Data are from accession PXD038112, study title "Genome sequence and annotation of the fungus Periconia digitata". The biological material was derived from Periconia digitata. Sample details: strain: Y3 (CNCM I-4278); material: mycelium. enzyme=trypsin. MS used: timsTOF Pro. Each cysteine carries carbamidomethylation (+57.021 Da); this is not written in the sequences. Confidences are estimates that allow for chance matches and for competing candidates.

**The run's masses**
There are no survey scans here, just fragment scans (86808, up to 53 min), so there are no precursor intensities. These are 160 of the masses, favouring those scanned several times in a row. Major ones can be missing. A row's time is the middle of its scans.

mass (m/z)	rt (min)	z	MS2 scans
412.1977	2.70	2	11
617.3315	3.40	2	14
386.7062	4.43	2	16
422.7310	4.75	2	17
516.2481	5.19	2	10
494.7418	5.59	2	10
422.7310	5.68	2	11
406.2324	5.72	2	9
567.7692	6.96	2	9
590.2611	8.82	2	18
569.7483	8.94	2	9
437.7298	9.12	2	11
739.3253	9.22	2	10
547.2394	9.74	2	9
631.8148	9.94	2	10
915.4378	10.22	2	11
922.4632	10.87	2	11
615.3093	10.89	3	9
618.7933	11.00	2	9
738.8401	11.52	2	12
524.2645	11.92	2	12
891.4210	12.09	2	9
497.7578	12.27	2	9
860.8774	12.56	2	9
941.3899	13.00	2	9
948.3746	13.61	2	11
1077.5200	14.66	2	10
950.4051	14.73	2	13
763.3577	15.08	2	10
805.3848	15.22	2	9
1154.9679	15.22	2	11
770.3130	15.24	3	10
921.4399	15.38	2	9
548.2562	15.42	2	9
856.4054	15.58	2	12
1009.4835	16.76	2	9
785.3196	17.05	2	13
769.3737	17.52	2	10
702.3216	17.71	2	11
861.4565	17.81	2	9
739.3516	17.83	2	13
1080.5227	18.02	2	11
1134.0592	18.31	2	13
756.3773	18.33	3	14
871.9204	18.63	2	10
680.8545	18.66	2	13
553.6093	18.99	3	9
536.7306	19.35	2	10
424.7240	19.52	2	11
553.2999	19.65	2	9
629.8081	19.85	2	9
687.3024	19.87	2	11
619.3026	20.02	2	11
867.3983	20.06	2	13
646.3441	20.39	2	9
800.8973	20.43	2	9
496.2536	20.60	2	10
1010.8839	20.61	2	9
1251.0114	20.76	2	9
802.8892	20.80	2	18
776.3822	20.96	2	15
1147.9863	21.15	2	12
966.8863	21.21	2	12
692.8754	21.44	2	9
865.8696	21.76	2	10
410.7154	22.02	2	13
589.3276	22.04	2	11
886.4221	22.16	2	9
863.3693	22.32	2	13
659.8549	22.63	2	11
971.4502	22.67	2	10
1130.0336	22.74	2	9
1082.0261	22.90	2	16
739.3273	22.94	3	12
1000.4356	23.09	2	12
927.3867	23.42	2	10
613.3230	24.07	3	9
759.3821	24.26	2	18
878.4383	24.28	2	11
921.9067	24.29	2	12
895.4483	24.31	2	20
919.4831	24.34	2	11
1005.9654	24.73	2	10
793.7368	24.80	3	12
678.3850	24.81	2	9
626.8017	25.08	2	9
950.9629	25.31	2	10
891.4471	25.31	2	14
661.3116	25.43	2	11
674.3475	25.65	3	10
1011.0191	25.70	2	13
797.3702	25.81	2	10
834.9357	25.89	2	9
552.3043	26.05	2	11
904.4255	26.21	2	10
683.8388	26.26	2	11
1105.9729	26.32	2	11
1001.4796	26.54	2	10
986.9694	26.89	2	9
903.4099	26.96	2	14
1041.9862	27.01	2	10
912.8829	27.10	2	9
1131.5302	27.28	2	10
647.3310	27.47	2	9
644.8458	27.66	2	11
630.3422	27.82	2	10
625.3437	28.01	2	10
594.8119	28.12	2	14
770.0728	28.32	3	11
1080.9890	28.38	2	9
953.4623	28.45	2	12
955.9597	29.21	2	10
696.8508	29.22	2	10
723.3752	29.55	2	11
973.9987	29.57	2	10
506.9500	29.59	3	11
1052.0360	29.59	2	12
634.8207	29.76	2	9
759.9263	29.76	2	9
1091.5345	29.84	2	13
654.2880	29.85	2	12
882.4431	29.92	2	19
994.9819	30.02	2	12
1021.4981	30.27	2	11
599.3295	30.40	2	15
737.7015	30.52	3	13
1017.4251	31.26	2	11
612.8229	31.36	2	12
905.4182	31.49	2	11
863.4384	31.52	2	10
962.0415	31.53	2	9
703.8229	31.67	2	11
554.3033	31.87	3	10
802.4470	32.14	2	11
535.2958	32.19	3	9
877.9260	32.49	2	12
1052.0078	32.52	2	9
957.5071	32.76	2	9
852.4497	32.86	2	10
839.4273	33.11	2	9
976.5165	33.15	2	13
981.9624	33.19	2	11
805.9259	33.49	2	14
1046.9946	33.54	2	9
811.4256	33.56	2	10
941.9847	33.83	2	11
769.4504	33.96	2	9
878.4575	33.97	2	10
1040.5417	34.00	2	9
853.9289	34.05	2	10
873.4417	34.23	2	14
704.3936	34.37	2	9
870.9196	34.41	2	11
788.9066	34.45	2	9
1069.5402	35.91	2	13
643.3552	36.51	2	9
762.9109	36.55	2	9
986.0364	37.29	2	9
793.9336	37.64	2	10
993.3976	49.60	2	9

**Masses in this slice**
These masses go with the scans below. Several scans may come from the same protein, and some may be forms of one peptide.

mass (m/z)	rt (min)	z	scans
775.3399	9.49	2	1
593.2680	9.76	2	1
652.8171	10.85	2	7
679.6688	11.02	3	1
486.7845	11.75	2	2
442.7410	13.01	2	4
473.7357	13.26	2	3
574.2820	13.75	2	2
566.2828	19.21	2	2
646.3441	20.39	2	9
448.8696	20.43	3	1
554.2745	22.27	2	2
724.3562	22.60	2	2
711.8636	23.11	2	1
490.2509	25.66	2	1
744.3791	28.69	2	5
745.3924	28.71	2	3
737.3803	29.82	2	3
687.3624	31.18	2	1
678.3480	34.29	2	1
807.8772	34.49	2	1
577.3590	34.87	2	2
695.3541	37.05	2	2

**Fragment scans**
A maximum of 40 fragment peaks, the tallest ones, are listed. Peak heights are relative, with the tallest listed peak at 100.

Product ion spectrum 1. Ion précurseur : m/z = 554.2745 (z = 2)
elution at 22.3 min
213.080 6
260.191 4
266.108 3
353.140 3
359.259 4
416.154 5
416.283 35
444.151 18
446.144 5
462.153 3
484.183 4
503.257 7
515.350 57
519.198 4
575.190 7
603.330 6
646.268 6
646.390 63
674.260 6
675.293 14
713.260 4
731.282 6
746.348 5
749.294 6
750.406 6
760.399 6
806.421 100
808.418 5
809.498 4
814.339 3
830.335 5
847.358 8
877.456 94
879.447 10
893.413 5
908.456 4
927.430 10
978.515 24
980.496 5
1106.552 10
Interpreted peaks: y2 (260.191), y3 (359.259), y4 (416.283), b4-H2O (444.151), y5 (515.350), b5-H2O (575.190), y6 (646.390), b6-H2O (674.260), b7-H2O (731.282), b7 (749.294), y7 (806.421), y8 (877.456)
Candidate: ETACMVGVLK (0.99)

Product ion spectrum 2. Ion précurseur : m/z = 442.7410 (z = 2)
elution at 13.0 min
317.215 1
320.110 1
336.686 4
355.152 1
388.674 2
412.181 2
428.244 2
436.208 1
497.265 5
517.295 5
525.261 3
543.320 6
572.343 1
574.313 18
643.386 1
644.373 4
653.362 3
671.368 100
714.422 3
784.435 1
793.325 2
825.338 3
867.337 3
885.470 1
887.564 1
Interpreted peaks: y3 (317.215), internal PGAEG (412.181), y4-H2O (428.244), y5 (517.295), y6 (574.313), y7-H2O (653.362), y7 (671.368)
Candidate: GGVPGAEGLK (0.90)

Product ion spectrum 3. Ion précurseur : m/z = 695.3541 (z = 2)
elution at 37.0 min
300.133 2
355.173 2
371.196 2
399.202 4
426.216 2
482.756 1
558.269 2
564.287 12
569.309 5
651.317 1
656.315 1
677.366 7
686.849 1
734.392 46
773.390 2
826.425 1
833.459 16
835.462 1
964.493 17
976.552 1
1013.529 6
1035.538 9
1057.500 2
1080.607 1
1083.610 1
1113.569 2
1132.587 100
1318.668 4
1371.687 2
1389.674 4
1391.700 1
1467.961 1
Interpreted peaks: b3 (355.173), internal PAMV (399.202), b4 (426.216), y10++ (482.756), y6 (564.287), internal PAMVGL (569.309), y13-NH3++ (651.317), b6 (656.315), y7 (677.366), prec-NH3++ (686.849), y8 (734.392), b8 (826.425), y9 (833.459), y10 (964.493), y11 (1035.538), y12 (1132.587), y13 (1318.668)
Candidate: AWPAMVGLGFGAGR (0.99)

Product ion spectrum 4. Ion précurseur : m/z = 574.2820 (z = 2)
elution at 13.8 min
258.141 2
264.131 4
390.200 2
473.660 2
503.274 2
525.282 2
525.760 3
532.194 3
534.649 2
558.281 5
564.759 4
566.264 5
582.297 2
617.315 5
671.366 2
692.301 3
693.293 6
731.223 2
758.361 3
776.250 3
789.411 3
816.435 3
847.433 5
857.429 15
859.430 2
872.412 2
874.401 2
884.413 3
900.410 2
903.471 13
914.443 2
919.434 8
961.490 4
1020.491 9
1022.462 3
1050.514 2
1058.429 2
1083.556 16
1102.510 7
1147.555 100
Interpreted peaks: y2-H2O (258.141), y3 (390.200), y4 (503.274), y9++ (525.760), b5 (532.194), b7 (758.361), y7 (816.435), b8 (872.412), y8 (903.471), y9 (1050.514), prec (1147.555)
Candidate: PM(ox)SEALLNEK (0.90)

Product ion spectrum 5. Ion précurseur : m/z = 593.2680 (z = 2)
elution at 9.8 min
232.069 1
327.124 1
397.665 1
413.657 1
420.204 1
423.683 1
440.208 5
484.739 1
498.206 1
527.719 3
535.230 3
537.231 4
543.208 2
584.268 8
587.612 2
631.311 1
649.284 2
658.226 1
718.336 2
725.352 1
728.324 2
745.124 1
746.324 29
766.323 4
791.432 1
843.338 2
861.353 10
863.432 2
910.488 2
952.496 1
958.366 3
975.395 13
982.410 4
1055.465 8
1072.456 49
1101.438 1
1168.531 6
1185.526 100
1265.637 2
Interpreted peaks: y4 (420.204), b4 (440.208), y10-H2O++ (527.719), y5 (535.230), prec-H2O++ (584.268), y6 (649.284), y7-H2O (728.324), y7 (746.324), b7 (766.323), y8-H2O (843.338), y8 (861.353), y9-NH3 (958.366), y9 (975.395), b9 (982.410), y10 (1072.456), prec (1185.526)
Candidate: LPNDPNDTDGK (0.99)

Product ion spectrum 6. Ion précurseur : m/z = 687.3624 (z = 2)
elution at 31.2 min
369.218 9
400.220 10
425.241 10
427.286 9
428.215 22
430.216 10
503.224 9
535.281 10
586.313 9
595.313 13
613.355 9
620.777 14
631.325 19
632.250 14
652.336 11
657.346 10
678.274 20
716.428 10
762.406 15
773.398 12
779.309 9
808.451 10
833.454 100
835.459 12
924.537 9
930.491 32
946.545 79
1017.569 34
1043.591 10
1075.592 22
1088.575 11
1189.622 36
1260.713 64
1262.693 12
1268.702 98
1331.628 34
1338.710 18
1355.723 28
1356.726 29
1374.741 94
Interpreted peaks: none
Candidate: none found

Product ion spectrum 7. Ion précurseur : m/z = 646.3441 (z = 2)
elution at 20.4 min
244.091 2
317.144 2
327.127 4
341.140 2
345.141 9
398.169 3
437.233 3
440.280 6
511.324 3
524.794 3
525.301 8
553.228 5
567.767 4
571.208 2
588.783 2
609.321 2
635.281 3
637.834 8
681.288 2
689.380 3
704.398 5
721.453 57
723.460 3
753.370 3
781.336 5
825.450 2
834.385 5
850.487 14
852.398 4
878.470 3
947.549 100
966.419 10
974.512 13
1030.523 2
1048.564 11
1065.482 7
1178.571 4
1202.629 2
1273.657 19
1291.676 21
Interpreted peaks: b3 (244.091), a4 (317.144), b4-H2O (327.127), b4 (345.141), internal PEPI (437.233), y4 (440.280), y5 (511.324), y10++ (524.794), b6-H2O (553.228), prec-NH3++ (637.834), y7 (721.453), b9-H2O (834.385), y8 (850.487), b9 (852.398), y9 (947.549), b11-H2O (1030.523), y12-H2O (1202.629), prec (1291.676)
Candidate: AGDTPEPIAPVPK (0.99)

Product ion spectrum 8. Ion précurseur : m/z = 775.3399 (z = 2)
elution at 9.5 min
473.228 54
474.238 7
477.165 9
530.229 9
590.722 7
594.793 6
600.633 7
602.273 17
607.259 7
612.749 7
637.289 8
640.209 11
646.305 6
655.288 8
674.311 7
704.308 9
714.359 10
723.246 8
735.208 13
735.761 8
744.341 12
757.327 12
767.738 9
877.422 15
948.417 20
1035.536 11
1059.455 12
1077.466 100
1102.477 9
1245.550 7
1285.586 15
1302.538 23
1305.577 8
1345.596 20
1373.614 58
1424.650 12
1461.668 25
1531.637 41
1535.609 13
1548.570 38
Interpreted peaks: y6 (473.228), b11-H2O++ (530.229), y7 (602.273), y8-H2O (655.288), y9 (744.341), b10 (948.417), b11-H2O (1059.455), b11 (1077.466), b13 (1245.550), b15 (1373.614)
Candidate: KDTSESGTAAEPAGASA (0.90)

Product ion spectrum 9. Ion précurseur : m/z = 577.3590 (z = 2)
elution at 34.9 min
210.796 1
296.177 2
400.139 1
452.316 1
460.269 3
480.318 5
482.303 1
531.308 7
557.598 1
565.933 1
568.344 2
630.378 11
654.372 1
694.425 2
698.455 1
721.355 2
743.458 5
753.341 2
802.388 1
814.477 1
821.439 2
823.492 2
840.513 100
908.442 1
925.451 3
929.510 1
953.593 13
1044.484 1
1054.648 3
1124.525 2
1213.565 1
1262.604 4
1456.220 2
Interpreted peaks: none
Candidate: none found

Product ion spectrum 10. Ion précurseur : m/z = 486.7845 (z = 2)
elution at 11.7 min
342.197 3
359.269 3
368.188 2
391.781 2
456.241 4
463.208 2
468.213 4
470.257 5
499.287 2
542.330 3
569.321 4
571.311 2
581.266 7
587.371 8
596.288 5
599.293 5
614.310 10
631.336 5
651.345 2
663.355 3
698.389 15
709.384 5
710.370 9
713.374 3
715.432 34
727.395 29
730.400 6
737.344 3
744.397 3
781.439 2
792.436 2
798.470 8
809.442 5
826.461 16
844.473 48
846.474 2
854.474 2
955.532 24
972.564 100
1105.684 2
Interpreted peaks: y3 (359.269), b3-H2O (368.188), internal QLDL (470.257), b4 (499.287), y5 (587.371), b5 (614.310), b6-H2O (709.384), b6-NH3 (710.370), y6 (715.432), b6 (727.395), a7 (798.470), b7-NH3 (809.442), b7 (826.461), y7 (844.473), prec (972.564)
Candidate: KEQLDLVK (0.99)

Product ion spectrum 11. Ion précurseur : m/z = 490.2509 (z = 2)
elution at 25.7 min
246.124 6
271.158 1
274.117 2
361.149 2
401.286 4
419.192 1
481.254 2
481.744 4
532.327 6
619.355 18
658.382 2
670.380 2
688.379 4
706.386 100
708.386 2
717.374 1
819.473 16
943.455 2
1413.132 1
Interpreted peaks: a2 (246.124), b2 (274.117), b3 (361.149), y3 (401.286), internal LSSM (419.192), prec-H2O++ (481.254), prec-NH3++ (481.744), y4 (532.327), y5 (619.355), y6-H2O (688.379), y6 (706.386), y7 (819.473)
Candidate: CLSSMLIR (0.99)

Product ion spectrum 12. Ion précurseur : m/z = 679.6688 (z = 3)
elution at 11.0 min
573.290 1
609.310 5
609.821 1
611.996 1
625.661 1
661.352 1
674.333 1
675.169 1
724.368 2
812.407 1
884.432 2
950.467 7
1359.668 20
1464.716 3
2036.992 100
Interpreted peaks: y5 (573.290), b13-NH3++ (724.368), y14++ (812.407), y8 (884.432), b13 (1464.716)
Candidate: DAQVKPEQEKPVDPEAEK (0.60)

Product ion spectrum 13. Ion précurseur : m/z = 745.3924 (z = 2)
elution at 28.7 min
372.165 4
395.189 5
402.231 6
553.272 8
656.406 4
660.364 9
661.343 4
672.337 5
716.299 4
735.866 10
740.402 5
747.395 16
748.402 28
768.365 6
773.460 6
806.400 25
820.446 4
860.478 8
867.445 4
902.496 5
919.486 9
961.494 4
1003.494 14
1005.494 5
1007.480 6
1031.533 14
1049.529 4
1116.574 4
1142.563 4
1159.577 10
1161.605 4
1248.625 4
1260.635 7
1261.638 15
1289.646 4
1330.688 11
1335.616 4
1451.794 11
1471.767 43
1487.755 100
Interpreted peaks: y6 (660.364), prec-NH3++ (735.866), y7 (773.460), y8 (902.496), y9 (1031.533), y10-NH3 (1142.563), y10 (1159.577), y11 (1260.635), y11 isotope (1261.638), prec (1487.755)
Candidate: NLTQEEIDVSLAR with an M+2 precursor (0.85)

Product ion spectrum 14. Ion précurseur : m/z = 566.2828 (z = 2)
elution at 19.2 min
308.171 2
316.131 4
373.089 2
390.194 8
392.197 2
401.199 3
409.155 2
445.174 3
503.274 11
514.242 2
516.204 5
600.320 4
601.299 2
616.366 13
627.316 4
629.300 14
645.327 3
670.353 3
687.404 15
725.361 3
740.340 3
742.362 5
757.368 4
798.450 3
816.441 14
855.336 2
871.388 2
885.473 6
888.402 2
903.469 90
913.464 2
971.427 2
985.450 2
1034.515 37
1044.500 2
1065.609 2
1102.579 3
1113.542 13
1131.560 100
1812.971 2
Relative to scan 4, this peptide measures about 16.00 Da lighter. The peaks in common include scan 4's y3, y4, y7 and y8. Shifted by that mass: that scan's b5 to 516.204, b7 to 742.362, y9 to 1034.515.
Interpreted peaks: b3 (316.131), y3 (390.194), internal SEAL (401.199), b4 (445.174), y4 (503.274), b5 (516.204), a6 (601.299), y5 (616.366), b6 (629.300), y6 (687.404), b7 (742.362), y7-H2O (798.450), y7 (816.441), y8-H2O (885.473), y8 (903.469), b9 (985.450), y9 (1034.515), prec (1131.560)
Candidate: PMSEALLNEK (0.99)

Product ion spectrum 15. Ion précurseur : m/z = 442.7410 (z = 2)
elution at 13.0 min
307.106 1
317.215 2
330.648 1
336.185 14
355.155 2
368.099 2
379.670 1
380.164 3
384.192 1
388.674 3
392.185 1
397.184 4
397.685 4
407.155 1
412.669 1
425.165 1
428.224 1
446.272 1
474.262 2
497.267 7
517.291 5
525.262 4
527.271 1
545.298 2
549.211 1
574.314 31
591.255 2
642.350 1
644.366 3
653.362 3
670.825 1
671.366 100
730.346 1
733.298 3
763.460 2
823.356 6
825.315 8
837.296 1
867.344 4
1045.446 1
Same precursor as scan 2 and at about the same time. Shared peaks include that scan's y3, y5, y6 and y7.
Interpreted peaks: y3 (317.215), y7++ (336.185), internal PGAE (355.155), y5 (517.291), internal PGAEGL (525.262), y6 (574.314), y7 (671.366)
Candidate: GGVPGAEGLK (0.85)

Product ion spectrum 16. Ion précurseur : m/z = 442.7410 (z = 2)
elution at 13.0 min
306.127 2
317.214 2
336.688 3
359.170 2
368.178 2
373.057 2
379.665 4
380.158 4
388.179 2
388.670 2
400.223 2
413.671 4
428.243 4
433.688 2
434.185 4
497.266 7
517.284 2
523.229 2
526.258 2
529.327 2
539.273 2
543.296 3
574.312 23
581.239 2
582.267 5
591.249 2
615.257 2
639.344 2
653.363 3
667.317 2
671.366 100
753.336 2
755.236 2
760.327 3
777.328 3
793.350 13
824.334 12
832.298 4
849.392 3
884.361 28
Interpreted peaks: y3 (317.214), y4-H2O (428.243), y6 (574.312), y7-H2O (653.363), y7 (671.366)
Candidate: GGVPGAEGLK (0.30)

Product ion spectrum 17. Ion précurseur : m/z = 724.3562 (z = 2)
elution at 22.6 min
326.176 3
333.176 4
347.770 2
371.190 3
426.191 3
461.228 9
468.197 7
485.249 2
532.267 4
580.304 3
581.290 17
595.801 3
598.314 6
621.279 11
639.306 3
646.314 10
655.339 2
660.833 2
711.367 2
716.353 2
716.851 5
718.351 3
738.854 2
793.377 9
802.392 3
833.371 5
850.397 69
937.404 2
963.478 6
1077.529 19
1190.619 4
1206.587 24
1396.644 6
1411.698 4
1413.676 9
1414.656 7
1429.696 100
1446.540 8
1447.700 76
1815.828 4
Interpreted peaks: y3 (333.176), b3 (371.190), y4 (461.228), b4-NH3 (468.197), y5 (532.267), b5-H2O (580.304), b5-NH3 (581.290), b5 (598.314), y6 (646.314), b6 (655.339), y7 (793.377), b7 (802.392), y8-NH3 (833.371), y8 (850.397), y9 (963.478), y10 (1077.529), y11 (1206.587), prec (1447.700)
Candidate: QLENLGFNAQGEK (0.99)

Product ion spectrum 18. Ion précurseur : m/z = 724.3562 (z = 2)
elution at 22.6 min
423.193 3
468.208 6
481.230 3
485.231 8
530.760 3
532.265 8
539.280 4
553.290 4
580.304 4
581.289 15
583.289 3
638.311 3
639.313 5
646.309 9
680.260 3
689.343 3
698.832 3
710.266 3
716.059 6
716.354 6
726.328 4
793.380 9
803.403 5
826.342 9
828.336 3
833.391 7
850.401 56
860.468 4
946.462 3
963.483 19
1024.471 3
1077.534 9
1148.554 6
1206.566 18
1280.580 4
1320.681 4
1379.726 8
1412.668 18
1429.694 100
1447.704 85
Same precursor as scan 17 and at about the same time. Recurring here: that scan's y5, y6, y7, y8, y9, y10 and y11.
Interpreted peaks: b4-NH3 (468.208), b4 (485.231), y10-NH3++ (530.760), y5 (532.265), b5-H2O (580.304), b5-NH3 (581.289), b6-NH3 (638.311), y6 (646.309), y7 (793.380), y8 (850.401), y9-NH3 (946.462), y9 (963.483), y10 (1077.534), y11 (1206.566), prec (1447.704)
Candidate: QLENLGFNAQGEK (0.99)

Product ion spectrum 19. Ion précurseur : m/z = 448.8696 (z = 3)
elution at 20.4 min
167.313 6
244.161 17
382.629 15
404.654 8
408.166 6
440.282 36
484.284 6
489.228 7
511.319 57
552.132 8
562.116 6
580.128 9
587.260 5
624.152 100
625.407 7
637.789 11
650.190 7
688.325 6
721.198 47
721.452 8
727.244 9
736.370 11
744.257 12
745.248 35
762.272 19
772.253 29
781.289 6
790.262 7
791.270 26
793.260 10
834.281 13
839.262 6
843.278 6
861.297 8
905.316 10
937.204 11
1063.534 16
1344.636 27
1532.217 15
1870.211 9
Interpreted peaks: y2 (244.161), y4 (440.282), y5 (511.319), b6 (624.152), b7 (721.198), y7 (721.452), b8 (834.281), b9 (905.316)
Candidate: AGDTPEPIAPVPK + an iron(III) ion in place of three protons (+52.911 Da) (site open) (0.40)

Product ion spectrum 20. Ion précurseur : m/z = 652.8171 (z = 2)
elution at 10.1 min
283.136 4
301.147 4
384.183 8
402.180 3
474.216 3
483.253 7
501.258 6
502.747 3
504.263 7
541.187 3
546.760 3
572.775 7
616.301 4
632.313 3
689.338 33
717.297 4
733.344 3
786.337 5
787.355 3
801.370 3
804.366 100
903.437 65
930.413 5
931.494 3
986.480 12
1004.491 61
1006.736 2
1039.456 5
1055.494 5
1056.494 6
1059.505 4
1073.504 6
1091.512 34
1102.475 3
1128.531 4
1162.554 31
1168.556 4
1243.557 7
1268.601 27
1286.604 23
Interpreted peaks: b4-H2O (283.136), b4 (301.147), b5-H2O (384.183), b6-H2O (483.253), b6 (501.258), y9++ (502.747), y4 (504.263), y11-H2O++ (572.775), b7 (616.301), y5 (632.313), y6 (689.338), y7-NH3 (787.355), b9 (801.370), y7 (804.366), y8 (903.437), b10 (930.413), y9-H2O (986.480), y9 (1004.491), y10-H2O (1073.504), y10 (1091.512), y11 (1162.554)
Candidate: AAASTVDGQEEVK (0.99)

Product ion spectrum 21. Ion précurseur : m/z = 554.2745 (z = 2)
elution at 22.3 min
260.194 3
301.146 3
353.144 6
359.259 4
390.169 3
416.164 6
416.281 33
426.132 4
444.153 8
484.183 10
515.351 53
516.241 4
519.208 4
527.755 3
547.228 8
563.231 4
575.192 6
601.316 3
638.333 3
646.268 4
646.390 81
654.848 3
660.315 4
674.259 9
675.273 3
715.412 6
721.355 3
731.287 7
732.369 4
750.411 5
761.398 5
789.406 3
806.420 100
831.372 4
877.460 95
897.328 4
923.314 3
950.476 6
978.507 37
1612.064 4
Same precursor as scan 1 and at about the same time. The peaks in common include that scan's y2, y3, y4, y5, y6, y7 and y8.
Interpreted peaks: y2 (260.194), y3 (359.259), y4 (416.281), b4-H2O (444.153), y5 (515.351), b5-H2O (575.192), y6 (646.390), b6-H2O (674.259), b7-H2O (731.287), y7-NH3 (789.406), y7 (806.420), y8 (877.460), y9 (978.507)
Candidate: ETACMVGVLK (0.99)

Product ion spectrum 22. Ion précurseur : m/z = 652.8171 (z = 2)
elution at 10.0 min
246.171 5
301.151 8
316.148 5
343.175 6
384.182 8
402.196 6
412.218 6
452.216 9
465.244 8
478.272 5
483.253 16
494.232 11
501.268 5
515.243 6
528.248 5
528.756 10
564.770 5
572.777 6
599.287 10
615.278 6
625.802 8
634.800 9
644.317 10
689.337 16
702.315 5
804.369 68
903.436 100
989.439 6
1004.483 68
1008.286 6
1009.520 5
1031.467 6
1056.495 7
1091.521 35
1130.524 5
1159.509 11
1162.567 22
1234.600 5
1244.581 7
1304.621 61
Same precursor as scan 20 and at about the same time. Recurring here: that scan's b4, b6, y6, y7, y8, y9, y10 and y11.
Interpreted peaks: b4 (301.151), internal TVD (316.148), b5-H2O (384.182), b5 (402.196), y8++ (452.216), b6-H2O (483.253), y9-NH3++ (494.232), b6 (501.268), y11-H2O++ (572.777), prec-NH3++ (644.317), y6 (689.337), y7 (804.369), y8 (903.436), y9 (1004.483), y10 (1091.521), y11 (1162.567), prec (1304.621)
Candidate: AAASTVDGQEEVK (0.99)

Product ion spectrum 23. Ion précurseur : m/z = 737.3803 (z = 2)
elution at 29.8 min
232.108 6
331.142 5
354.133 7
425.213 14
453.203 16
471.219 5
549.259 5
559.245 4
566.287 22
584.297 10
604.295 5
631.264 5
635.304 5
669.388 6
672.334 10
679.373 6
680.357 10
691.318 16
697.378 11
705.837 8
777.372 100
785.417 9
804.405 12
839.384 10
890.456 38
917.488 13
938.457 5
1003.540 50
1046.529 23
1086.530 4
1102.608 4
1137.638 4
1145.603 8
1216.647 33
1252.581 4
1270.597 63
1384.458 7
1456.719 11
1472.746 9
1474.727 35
Interpreted peaks: b5-H2O (453.203), b5 (471.219), b6-H2O (566.287), b6 (584.297), internal PEQFE (631.264), a7 (669.388), b7-H2O (679.373), b7-NH3 (680.357), b7 (697.378), y6 (777.372), y7 (890.456), y8 (1003.540), y9 (1102.608), y11 (1216.647)
Candidate: EQGGVLLPEQFEK (0.90)
Further peaks fit a co-eluting peptide: CVAVEIISVDEGGK, charge 2, m/z 738.37; its peaks: b3 (331.142), b6 (672.334), y7 (691.318), b7 (785.417), y8 (804.405), y9 (917.488), y10 (1046.529), y11 (1145.603)

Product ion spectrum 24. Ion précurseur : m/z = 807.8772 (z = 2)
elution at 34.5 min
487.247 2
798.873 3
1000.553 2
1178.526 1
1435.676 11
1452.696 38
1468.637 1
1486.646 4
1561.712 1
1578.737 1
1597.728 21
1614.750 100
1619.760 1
Interpreted peaks: none
Candidate: unassigned

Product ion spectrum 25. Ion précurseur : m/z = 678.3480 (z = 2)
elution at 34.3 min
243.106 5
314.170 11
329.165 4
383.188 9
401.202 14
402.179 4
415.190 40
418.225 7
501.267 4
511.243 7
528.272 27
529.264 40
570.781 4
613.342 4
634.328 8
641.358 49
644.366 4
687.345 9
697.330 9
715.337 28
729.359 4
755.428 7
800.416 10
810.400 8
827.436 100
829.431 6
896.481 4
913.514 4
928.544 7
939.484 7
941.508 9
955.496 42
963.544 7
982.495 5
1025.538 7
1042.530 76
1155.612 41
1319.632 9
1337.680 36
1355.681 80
Interpreted peaks: none
Candidate: no confident match

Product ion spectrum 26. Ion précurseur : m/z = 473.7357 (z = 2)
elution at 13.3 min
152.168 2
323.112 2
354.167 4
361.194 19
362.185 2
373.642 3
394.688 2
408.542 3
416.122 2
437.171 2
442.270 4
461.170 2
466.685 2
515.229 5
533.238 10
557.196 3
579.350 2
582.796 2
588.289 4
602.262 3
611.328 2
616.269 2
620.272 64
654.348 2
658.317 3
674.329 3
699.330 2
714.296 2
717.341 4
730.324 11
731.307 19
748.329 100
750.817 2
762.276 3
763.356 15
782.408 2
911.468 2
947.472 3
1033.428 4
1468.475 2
Interpreted peaks: none
Candidate: no peptide assigned

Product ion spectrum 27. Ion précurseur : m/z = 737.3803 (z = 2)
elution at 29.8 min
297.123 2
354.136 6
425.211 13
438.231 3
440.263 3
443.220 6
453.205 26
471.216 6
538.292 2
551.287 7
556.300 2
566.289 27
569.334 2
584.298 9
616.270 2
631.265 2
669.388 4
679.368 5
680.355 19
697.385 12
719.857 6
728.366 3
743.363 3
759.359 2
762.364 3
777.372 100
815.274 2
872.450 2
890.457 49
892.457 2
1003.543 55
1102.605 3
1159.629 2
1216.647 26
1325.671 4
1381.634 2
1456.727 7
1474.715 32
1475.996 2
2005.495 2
The same precursor as scan 23 and at about the same time. Recurring here: scan 23's b5, b6, b7, y6, y7, y8, y9 and y11.
Interpreted peaks: b4-H2O (354.136), a5 (443.220), b5-H2O (453.205), b5 (471.216), b6-H2O (566.289), b6 (584.298), internal PEQFE (631.265), a7 (669.388), b7-H2O (679.368), b7-NH3 (680.355), b7 (697.385), prec-H2O++ (728.366), y6-H2O (759.359), y6 (777.372), y7-H2O (872.450), y7 (890.457), y8 (1003.543), y9 (1102.605), y10 (1159.629), y11 (1216.647)
Candidate: EQGGVLLPEQFEK (0.99)

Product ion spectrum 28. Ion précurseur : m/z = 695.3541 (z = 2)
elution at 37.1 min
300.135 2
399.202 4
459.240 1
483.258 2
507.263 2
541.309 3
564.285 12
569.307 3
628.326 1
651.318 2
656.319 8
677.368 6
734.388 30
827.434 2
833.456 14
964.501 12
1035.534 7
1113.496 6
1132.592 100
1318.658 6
Same precursor as scan 3 and at about the same time. Shared peaks include scan 3's y6, y7, y8, y9, y10, y11, y12 and y13.
Interpreted peaks: internal PAM (300.135), internal PAMV (399.202), y5 (507.263), y6 (564.285), internal PAMVGL (569.307), a6 (628.326), y13-NH3++ (651.318), b6 (656.319), y7 (677.368), y8 (734.388), y9 (833.456), y10 (964.501), y11 (1035.534), y12 (1132.592), y13 (1318.658)
Candidate: AWPAMVGLGFGAGR (0.99)

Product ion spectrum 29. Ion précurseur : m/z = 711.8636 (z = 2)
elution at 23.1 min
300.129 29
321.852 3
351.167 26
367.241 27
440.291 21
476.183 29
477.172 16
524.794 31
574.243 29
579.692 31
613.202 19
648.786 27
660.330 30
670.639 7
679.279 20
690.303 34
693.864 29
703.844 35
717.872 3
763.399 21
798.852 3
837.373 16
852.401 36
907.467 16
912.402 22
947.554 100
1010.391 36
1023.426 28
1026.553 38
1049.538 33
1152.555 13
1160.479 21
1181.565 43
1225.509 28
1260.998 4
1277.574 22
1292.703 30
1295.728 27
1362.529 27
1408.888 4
Interpreted peaks: y4 (440.291), b5 (476.183), b9 (912.402), y9 (947.554)
Candidate: MAGDTPEPIAPVPK (0.45)

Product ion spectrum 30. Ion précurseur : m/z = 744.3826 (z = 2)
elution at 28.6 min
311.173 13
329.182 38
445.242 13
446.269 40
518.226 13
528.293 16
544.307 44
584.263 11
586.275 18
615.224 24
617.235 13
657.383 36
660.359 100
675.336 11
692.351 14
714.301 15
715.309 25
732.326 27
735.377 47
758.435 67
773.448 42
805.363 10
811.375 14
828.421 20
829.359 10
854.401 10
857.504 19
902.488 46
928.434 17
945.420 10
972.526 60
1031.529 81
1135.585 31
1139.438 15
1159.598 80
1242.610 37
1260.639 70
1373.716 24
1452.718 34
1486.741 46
Interpreted peaks: b3-H2O (311.173), b3 (329.182), y4 (446.269), b5 (586.275), y6 (660.359), b6 (715.309), prec-H2O++ (735.377), y7 (773.448), b7-NH3 (811.375), y8 (902.488), y9 (1031.529), y10 (1159.598), b11 (1242.610), y11 (1260.639), y12 (1373.716)
Candidate: NLTQEEIDVSLAR (0.99)

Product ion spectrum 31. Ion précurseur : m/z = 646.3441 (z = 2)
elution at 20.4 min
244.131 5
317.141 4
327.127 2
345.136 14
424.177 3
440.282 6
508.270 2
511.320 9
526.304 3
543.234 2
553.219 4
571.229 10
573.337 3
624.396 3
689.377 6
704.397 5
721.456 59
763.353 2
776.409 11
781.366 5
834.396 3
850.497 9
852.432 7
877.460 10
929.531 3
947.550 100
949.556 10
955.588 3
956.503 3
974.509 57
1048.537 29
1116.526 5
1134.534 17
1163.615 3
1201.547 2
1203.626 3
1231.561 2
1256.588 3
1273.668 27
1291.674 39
The same precursor as scan 7 and at about the same time. The peaks in common include scan 7's b4, y4, y5, y7, y8 and y9.
Interpreted peaks: a4 (317.141), b4-H2O (327.127), b4 (345.136), b5-H2O (424.177), y4 (440.282), internal PEPIA (508.270), y5 (511.320), a6 (543.234), b6-H2O (553.219), b6 (571.229), y6 (624.396), y7 (721.456), b8-H2O (763.353), b8 (781.366), b9-H2O (834.396), y8 (850.497), y9-H2O (929.531), y9 (947.550), b11 (1048.537), y11 (1163.615), y12-NH3 (1203.626), prec (1291.674)
Candidate: AGDTPEPIAPVPK (0.99)

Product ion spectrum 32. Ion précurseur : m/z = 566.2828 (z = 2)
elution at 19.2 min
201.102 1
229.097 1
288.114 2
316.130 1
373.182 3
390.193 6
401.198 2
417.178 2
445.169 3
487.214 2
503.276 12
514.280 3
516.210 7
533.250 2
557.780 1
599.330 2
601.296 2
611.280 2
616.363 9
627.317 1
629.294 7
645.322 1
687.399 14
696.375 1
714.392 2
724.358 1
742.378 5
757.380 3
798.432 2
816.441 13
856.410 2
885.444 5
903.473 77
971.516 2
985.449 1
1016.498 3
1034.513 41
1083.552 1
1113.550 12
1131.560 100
Same precursor as scan 14 and at about the same time. Shared peaks include scan 14's b9, y3, y4, y5, y6, y7, y8 and y9.
Interpreted peaks: a2 (201.102), b2 (229.097), b3 (316.130), y3 (390.193), internal SEAL (401.198), a4 (417.178), b4 (445.169), y4 (503.276), b5 (516.210), prec-NH3++ (557.780), y5-NH3 (599.330), a6 (601.296), b6-H2O (611.280), y5 (616.363), b6 (629.294), y6 (687.399), b7-H2O (724.358), b7 (742.378), y7-H2O (798.432), y7 (816.441), b8 (856.410), y8 (903.473), b9 (985.449), y9-H2O (1016.498), y9 (1034.513), prec (1131.560)
Candidate: PMSEALLNEK (0.99)

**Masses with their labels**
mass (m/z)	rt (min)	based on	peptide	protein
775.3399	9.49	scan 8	KDTSESGTAAEPAGASA	Peroxisomal membrane protein PEX14 (A0A9W4URW5)
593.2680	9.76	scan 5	LPNDPNDTDGK	Translation machinery-associated protein 20 (A0A9W4XGZ4)
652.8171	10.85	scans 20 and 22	AAASTVDGQEEVK	WIBG Mago-binding domain-containing protein (A0A9W4UID4)
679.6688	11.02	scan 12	DAQVKPEQEKPVDPEAEK (uncertain)	WIBG Mago-binding domain-containing protein (A0A9W4UID4), if the peptide is right
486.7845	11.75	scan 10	KEQLDLVK	Translation machinery-associated protein 20 (A0A9W4XGZ4)
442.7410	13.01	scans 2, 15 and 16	GGVPGAEGLK	WIBG Mago-binding domain-containing protein (A0A9W4UID4)
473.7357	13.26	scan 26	unassigned	-
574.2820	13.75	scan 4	PM(ox)SEALLNEK	MICOS complex subunit MIC10 (A0A9W4UT75)
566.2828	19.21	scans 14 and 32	PMSEALLNEK	MICOS complex subunit MIC10 (A0A9W4UT75)
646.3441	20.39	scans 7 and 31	AGDTPEPIAPVPK	MICOS complex subunit MIC10 (A0A9W4UT75)
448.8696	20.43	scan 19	AGDTPEPIAPVPK with an iron(III) ion in place of three protons (+52.911 Da) (unlocalised) (only a guess)	MICOS complex subunit MIC10 (A0A9W4UT75), if the peptide is right
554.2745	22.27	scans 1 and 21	ETACMVGVLK	Translation machinery-associated protein 20 (A0A9W4XGZ4)
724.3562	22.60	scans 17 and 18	QLENLGFNAQGEK	WIBG Mago-binding domain-containing protein (A0A9W4UID4)
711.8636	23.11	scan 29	MAGDTPEPIAPVPK (only a guess)	MICOS complex subunit MIC10 (A0A9W4UT75), if the peptide is right
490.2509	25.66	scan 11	CLSSMLIR	MICOS complex subunit MIC10 (A0A9W4UT75)
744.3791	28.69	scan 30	NLTQEEIDVSLAR	Peroxisomal membrane protein PEX14 (A0A9W4URW5)
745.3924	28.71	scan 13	NLTQEEIDVSLAR with an M+2 precursor	Peroxisomal membrane protein PEX14 (A0A9W4URW5)
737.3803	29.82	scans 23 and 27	EQGGVLLPEQFEK	WIBG Mago-binding domain-containing protein (A0A9W4UID4)
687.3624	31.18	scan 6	unassigned	-
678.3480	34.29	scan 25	unassigned	-
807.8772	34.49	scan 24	unassigned	-
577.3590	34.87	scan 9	unassigned	-
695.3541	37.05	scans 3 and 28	AWPAMVGLGFGAGR	MICOS complex subunit MIC10 (A0A9W4UT75)

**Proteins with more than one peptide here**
- Scans 1, 5, 10 and 21: 3 peptides of Translation machinery-associated protein 20 (PDIGIT_LOCUS1199, A0A9W4XGZ4). These scans cover residues 44-51, 120-130 and 150-159 of its 190 residues.
- Scans 2, 15, 17, 18, 20, 22, 23 and 27: 4 peptides of WIBG Mago-binding domain-containing protein (PDIGIT_LOCUS8331, A0A9W4UID4). These scans cover residues 67-76, 102-114, 156-168 and 178-190 of its 194 residues. Scans 12 and 16 may belong here too.
- Scans 3, 4, 7, 11, 14, 28, 31 and 32: 4 peptides of MICOS complex subunit MIC10 (PDIGIT_LOCUS13891, A0A9W4UT75). These scans cover residues 2-14, 18-27, 31-38 and 58-71 of its 102 residues. Scans 19 and 29 may belong here too.
- Scans 8, 13 and 30: 2 peptides of Peroxisomal membrane protein PEX14 (PDIGIT_LOCUS13495, A0A9W4URW5). These scans cover residues 134-146 and 459-475 of its 475 residues.